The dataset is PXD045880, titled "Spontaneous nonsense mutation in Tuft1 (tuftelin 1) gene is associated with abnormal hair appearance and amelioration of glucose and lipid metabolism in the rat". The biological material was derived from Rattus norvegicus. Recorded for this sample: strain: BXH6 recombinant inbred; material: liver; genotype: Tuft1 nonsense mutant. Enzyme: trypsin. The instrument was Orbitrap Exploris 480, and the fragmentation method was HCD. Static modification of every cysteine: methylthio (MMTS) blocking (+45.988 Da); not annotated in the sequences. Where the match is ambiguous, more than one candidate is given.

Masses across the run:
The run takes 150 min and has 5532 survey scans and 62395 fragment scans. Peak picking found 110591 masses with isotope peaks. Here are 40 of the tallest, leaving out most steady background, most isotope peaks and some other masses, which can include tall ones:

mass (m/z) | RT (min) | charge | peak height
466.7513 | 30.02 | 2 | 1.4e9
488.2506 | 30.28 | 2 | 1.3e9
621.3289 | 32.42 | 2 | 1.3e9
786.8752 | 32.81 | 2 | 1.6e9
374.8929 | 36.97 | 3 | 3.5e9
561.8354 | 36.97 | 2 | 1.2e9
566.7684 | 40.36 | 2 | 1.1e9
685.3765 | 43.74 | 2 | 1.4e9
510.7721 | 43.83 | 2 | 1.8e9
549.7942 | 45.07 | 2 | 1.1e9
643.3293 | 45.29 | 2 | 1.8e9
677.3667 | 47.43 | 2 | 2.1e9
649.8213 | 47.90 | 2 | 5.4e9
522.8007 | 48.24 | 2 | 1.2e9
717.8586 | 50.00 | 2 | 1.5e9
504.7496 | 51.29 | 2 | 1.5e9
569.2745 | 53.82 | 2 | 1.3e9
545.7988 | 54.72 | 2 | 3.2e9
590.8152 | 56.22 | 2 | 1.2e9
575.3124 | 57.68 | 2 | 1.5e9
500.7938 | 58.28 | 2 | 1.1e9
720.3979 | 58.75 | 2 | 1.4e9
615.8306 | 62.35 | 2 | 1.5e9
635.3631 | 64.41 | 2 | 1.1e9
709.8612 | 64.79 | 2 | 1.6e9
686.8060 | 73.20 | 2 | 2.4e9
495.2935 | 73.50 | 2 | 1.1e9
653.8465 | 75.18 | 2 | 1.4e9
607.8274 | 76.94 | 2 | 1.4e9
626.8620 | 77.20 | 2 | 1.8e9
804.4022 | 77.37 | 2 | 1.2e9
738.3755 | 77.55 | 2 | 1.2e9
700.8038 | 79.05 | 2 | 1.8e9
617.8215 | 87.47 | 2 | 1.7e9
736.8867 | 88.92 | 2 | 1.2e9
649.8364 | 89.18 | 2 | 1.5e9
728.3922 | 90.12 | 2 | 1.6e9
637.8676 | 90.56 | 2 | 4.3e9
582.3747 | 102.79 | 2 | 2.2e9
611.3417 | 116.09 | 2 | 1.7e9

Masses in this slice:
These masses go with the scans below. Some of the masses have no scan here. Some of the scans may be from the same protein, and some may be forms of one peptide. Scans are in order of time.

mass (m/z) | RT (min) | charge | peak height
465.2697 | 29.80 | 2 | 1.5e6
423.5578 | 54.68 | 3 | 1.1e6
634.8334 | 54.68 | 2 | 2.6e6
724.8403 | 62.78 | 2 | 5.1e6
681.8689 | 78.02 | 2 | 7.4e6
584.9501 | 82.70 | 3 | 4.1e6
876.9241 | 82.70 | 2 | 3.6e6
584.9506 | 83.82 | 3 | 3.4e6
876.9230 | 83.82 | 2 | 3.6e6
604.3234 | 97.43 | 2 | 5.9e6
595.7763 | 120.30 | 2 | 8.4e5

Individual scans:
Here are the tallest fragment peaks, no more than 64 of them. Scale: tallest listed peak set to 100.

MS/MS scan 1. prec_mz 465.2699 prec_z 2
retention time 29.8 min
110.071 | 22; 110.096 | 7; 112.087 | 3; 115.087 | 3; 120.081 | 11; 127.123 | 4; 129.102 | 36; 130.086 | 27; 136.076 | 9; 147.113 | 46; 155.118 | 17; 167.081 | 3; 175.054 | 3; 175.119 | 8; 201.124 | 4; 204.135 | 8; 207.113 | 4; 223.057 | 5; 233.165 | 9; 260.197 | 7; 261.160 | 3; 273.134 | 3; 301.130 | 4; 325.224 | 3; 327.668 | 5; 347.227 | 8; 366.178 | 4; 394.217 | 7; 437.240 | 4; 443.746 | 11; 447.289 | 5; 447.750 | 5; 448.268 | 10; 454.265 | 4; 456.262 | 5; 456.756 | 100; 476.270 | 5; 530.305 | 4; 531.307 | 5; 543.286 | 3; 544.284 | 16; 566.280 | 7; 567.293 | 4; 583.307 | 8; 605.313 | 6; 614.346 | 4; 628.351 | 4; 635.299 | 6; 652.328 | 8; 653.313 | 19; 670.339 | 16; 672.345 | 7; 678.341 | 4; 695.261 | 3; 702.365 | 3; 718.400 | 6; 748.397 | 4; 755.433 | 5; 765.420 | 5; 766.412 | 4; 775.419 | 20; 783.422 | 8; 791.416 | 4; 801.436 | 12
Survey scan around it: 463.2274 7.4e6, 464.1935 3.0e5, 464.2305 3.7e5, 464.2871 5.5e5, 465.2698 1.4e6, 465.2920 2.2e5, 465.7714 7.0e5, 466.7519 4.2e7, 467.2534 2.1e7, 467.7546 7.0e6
What it could be:
1. KVPETDLK | very low
2. KVTPEDLK | very low
3. KVPETLDK | very low
Fragment annotation, assuming the first: 129.102: y1-H2O+; 130.086: y1-NH3+; 147.113: y1+; 260.197: y2+; 325.224: b3+; 437.240: b4-NH3+; 454.265: b4+; 456.262: p-H2O++; 456.756: p-NH3++; 476.270: y4+; 605.313: y5+; 652.328: b6-H2O+; 653.313: b6-NH3+; 670.339: b6+; 702.365: y6+; 755.433: a7+; 765.420: b7-H2O+; 783.422: b7+; 801.436: y7+

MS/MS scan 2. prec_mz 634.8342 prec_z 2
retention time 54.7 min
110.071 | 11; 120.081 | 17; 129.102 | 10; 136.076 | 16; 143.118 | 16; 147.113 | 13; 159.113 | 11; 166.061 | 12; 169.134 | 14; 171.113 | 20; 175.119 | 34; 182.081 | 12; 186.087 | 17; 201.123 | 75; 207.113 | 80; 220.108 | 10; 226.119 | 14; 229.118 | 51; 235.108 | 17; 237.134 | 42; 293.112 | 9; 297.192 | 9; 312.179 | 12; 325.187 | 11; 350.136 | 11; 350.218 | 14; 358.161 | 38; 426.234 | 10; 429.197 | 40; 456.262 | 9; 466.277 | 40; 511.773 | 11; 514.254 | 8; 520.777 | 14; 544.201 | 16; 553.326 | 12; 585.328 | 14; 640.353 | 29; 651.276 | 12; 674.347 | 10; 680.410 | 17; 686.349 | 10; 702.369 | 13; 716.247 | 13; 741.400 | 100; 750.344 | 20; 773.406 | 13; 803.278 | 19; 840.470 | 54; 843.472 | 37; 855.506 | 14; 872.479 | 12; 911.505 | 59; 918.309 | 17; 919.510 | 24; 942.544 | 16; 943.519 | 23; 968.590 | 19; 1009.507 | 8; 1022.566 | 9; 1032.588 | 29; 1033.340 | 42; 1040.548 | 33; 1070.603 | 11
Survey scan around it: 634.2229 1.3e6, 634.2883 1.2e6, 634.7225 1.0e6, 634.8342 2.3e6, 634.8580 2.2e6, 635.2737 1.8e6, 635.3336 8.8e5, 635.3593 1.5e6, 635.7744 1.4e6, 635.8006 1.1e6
What it could be:
1. DLEAVTSQLHR | high
Protein: Coiled-coil domain-containing protein 167 (Ccdc167, A0ABK0M027)
Fragment annotation: 110.071: imm. H; 143.118: internal AV-CO; 171.113: internal AV; 175.119: y1+; 201.123: a2+; 229.118: b2+; 312.179: y2+; 358.161: b3+; 429.197: b4+; 511.773: y9-H2O++; 520.777: y9++; 640.353: y5+; 741.400: y6+; 840.470: y7+; 911.505: y8+; 1040.548: y9+
Further peaks fit a co-eluting peptide: TPQVYTIPPPR, charge 2, m/z 634.86; its peaks: 426.234: b4+; 466.277: y4+; 680.410: y6+; 843.472: y7+; 942.544: y8+; 1070.603: y9+

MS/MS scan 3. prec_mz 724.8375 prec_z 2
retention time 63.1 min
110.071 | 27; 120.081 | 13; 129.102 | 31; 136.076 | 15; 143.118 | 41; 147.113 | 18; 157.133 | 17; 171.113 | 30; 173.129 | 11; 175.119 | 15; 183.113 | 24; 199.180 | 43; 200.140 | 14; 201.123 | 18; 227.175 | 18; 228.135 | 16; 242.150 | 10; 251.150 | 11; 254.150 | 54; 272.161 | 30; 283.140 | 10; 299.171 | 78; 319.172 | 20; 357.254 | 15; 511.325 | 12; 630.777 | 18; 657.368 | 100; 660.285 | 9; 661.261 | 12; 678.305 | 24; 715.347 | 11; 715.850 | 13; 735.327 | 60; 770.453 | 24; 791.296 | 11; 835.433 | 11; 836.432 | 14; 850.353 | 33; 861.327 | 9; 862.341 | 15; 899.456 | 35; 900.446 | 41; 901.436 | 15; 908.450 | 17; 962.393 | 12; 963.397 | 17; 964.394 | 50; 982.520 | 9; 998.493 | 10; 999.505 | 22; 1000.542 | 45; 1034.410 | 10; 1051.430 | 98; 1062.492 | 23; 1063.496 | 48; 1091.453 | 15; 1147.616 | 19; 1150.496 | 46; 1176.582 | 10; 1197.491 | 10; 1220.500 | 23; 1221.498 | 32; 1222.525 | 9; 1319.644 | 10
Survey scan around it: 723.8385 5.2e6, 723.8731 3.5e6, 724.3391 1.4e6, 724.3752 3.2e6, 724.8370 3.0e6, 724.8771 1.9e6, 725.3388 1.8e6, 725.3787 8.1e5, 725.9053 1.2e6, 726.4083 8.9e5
What it could be:
1. GIQVSNDGPCLGSR | high
Protein: Long-chain-fatty-acid--CoA ligase 1 (Acsl1, P18163)
Fragment annotation: 143.118: a2+; 171.113: b2+; 175.119: y1+; 299.171: b3+; 319.172: y3+; 630.777: y12-H2O++; 678.305: y6+; 735.327: y7+; 850.353: y8+; 964.394: y9+; 1034.410: y10-NH3+; 1051.430: y10+; 1150.496: y11+

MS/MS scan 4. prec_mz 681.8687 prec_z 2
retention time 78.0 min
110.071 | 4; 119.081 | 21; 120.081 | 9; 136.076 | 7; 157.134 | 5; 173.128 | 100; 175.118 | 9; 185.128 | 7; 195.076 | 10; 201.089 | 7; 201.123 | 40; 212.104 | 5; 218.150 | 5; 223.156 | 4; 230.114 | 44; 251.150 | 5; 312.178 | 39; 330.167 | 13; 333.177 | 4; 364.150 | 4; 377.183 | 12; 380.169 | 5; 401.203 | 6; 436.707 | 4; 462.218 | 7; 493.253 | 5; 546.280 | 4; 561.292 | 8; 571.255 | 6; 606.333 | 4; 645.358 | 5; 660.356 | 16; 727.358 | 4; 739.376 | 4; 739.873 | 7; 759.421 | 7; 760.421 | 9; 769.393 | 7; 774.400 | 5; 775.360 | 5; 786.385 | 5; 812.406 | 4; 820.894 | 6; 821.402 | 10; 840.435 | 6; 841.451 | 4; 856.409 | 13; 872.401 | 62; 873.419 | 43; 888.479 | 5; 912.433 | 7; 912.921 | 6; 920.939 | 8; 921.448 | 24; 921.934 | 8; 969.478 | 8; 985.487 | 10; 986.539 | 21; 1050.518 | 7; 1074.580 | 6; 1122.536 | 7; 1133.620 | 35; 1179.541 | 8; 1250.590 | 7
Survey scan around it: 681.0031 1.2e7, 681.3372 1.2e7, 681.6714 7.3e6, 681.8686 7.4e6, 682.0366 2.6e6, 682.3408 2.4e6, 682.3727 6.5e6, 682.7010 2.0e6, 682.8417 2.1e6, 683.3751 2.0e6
What it could be:
1. TQFLNVVVEDAK | high
Protein: Interferon gamma inducible protein, isoform CRA_a (Ifi47, A6HDU9)
Fragment annotation: 120.081: imm. F; 201.123: y2-NH3+; 212.104: b2-H2O+; 218.150: y2+; 230.114: b2+; 333.177: y3+; 377.183: b3+; 462.218: y4+; 561.292: y5+; 660.356: y6+; 759.421: y7+; 986.539: y9+; 1133.620: y10+

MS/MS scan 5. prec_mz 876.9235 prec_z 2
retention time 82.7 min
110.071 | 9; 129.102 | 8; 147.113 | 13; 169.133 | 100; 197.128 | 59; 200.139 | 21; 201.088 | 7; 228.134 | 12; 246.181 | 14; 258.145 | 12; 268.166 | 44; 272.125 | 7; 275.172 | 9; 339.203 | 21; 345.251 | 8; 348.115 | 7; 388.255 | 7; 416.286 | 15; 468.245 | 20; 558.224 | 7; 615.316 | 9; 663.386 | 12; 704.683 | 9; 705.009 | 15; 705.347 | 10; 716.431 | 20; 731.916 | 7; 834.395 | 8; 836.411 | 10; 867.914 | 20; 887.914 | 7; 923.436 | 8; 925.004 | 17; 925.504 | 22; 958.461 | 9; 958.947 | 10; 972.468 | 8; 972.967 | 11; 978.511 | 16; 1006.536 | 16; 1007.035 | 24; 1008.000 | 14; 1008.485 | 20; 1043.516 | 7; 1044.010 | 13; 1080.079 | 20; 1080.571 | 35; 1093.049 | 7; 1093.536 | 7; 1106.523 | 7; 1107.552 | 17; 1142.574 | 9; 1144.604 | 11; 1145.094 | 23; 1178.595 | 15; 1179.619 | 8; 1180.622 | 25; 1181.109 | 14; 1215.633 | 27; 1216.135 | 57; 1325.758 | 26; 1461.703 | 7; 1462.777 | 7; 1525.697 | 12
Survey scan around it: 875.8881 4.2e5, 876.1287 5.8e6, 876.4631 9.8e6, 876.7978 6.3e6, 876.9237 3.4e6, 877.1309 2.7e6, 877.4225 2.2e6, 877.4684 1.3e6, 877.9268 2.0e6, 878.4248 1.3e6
What it could be:
1. QVAEM(+15.99)AECIGSALIQK | high
Protein: Long-chain-fatty-acid--CoA ligase 1 (Acsl1, P18163)
Fragment annotation: 129.102: y1-H2O+; 147.113: y1+; 200.139: a2+; 228.134: b2+; 258.145: y2-NH3+; 275.172: y2+; 388.255: y3+; 558.224: b5-NH3+; 716.431: y7+; 867.914: p-H2O++; 978.511: y9+; 1107.552: y10+; 1178.595: y11+; 1461.703: y14-CH4SO+; 1525.697: y14+

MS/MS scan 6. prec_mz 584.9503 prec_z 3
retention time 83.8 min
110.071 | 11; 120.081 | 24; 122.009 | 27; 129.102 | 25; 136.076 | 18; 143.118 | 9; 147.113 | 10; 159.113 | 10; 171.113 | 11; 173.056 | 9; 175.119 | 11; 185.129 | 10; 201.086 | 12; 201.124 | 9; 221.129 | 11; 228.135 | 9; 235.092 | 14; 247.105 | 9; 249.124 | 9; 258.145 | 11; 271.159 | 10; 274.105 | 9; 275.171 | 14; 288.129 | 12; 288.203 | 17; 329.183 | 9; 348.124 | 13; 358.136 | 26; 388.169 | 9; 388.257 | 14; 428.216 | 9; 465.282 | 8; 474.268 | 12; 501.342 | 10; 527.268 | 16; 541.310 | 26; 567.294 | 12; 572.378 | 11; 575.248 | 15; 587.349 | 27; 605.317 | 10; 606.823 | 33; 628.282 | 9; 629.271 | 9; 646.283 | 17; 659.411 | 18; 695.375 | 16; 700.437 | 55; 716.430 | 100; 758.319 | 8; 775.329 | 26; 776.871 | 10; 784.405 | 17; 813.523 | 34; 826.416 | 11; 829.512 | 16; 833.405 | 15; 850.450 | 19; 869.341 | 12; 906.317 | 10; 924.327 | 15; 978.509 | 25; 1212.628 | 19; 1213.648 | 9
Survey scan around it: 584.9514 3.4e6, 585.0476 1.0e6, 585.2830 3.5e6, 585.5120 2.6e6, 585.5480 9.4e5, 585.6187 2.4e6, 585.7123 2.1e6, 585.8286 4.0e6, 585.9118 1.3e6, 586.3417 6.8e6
Same neutral mass as scan 5, in a different charge state. Shared peaks include that scan's b2+, y1+, y2+, y3+, y7+ and y9+.
What it could be:
1. QVAEM(+15.99)AECIGSALIQK | high
Protein: Long-chain-fatty-acid--CoA ligase 1 (Acsl1, P18163)
Fragment annotation: 129.102: y1-H2O+; 147.113: y1+; 228.135: b2+; 258.145: y2-NH3+; 275.171: y2+; 329.183: internal IGSA; 348.124: internal AEM(+15.99); 388.257: y3+; 428.216: b4+; 501.342: y4+; 572.378: y5+; 575.248: b5+; 628.282: b6-H2O+; 629.271: b6-NH3+; 646.283: b6+; 659.411: y6+; 716.430: y7+; 775.329: b7+; 829.512: y8+; 906.317: b8-H2O+; 924.327: b8+; 978.509: y9+

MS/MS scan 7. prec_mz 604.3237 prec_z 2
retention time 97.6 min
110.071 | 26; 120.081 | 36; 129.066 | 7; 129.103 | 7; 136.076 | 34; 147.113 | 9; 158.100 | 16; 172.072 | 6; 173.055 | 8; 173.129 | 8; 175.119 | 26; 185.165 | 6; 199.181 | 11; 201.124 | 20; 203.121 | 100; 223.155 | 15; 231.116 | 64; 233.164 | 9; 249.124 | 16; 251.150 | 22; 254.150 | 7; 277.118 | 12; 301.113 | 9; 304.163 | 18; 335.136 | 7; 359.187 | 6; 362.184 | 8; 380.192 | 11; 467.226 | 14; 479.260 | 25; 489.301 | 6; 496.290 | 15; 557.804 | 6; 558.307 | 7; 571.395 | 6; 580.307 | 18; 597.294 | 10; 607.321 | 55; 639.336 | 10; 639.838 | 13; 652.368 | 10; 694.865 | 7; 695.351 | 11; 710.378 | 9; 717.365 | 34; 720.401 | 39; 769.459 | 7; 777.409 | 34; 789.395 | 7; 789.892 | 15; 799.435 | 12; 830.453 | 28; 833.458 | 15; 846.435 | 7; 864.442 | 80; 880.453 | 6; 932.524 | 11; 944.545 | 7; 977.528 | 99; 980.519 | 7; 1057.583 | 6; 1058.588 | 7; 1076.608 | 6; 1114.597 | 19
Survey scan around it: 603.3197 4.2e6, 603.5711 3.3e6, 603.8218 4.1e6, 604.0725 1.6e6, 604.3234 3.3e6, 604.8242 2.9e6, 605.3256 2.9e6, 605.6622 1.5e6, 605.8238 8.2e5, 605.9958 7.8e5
What it could be:
1. MVLSGCAIIVR | high
Protein: Staphylococcal nuclease domain-containing protein 1 (Snd1, Q66X93)
Fragment annotation: 175.119: y1+; 203.121: a2+; 231.116: b2+; 571.395: y5+; 777.409: y7+; 846.435: y8-H2O+; 864.442: y8+; 977.528: y9+; 1058.588: y10-H2O+; 1076.608: y10+

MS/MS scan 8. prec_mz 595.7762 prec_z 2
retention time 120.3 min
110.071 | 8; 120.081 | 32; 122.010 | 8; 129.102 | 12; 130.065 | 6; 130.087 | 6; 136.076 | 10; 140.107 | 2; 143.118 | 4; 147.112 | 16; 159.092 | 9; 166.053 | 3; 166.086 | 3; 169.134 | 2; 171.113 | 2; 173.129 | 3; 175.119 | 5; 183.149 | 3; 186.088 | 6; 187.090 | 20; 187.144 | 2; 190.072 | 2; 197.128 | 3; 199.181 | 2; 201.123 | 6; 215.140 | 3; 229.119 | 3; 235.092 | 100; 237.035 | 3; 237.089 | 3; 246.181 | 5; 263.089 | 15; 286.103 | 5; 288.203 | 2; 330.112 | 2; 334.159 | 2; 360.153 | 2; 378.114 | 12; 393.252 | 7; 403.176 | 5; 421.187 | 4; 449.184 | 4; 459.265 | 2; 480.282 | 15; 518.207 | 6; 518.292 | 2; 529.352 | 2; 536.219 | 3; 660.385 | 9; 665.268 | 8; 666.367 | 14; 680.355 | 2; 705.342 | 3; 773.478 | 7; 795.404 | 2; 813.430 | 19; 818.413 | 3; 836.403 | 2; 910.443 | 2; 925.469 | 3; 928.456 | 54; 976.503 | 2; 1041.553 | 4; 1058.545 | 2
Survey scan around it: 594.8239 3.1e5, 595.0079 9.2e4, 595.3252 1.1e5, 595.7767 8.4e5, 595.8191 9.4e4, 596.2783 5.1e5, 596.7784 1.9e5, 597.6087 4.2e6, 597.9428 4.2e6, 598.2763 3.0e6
What it could be:
1. CLDFWSFVK | high
Protein: Interferon gamma inducible protein, isoform CRA_a (Ifi47, A6HDU9)
Fragment annotation: 120.081: imm. F; 122.010: a1+; 129.102: y1-H2O+; 130.087: y1-NH3+; 147.112: y1+; 159.092: imm. W; 201.123: internal LD-CO; 229.119: internal LD; 235.092: a2+; 246.181: y2+; 263.089: b2+; 378.114: b3+; 393.252: y3+; 403.176: internal FWS-H2O; 421.187: internal FWS; 449.184: internal DFW; 480.282: y4+; 666.367: y5+; 795.404: y6-H2O+; 813.430: y6+; 910.443: y7-H2O+; 928.456: y7+; 1041.553: y8+

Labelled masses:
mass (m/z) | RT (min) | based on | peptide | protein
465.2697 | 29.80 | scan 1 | KVPETDLK (only a guess) | -
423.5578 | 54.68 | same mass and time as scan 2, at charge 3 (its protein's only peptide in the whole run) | DLEAVTSQLHR | Ccdc167 (rests on one peptide)
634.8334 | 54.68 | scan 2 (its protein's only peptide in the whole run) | DLEAVTSQLHR | Ccdc167 (rests on one peptide)
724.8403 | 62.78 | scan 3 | GIQVSNDGPCLGSR | Acsl1
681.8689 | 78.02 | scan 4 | TQFLNVVVEDAK | Ifi47
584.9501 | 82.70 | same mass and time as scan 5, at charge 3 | QVAEM(+15.99)AECIGSALIQK | Acsl1
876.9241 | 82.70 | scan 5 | QVAEM(+15.99)AECIGSALIQK | Acsl1
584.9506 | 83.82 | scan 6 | QVAEM(+15.99)AECIGSALIQK | Acsl1
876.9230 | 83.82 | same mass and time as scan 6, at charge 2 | QVAEM(+15.99)AECIGSALIQK | Acsl1
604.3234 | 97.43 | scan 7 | MVLSGCAIIVR | Snd1
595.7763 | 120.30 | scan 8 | CLDFWSFVK | Ifi47

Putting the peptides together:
- Scans 3, 5 and 6: 2 peptides of Long-chain-fatty-acid--CoA ligase 1 (Acsl1, P18163). These scans cover residues 100-113 and 126-141 of its 699 residues.
- Scans 4 and 8: 2 peptides of Interferon gamma inducible protein, isoform CRA_a (Ifi47, A6HDU9). These scans cover residues 364-372 and 409-420 of its 432 residues.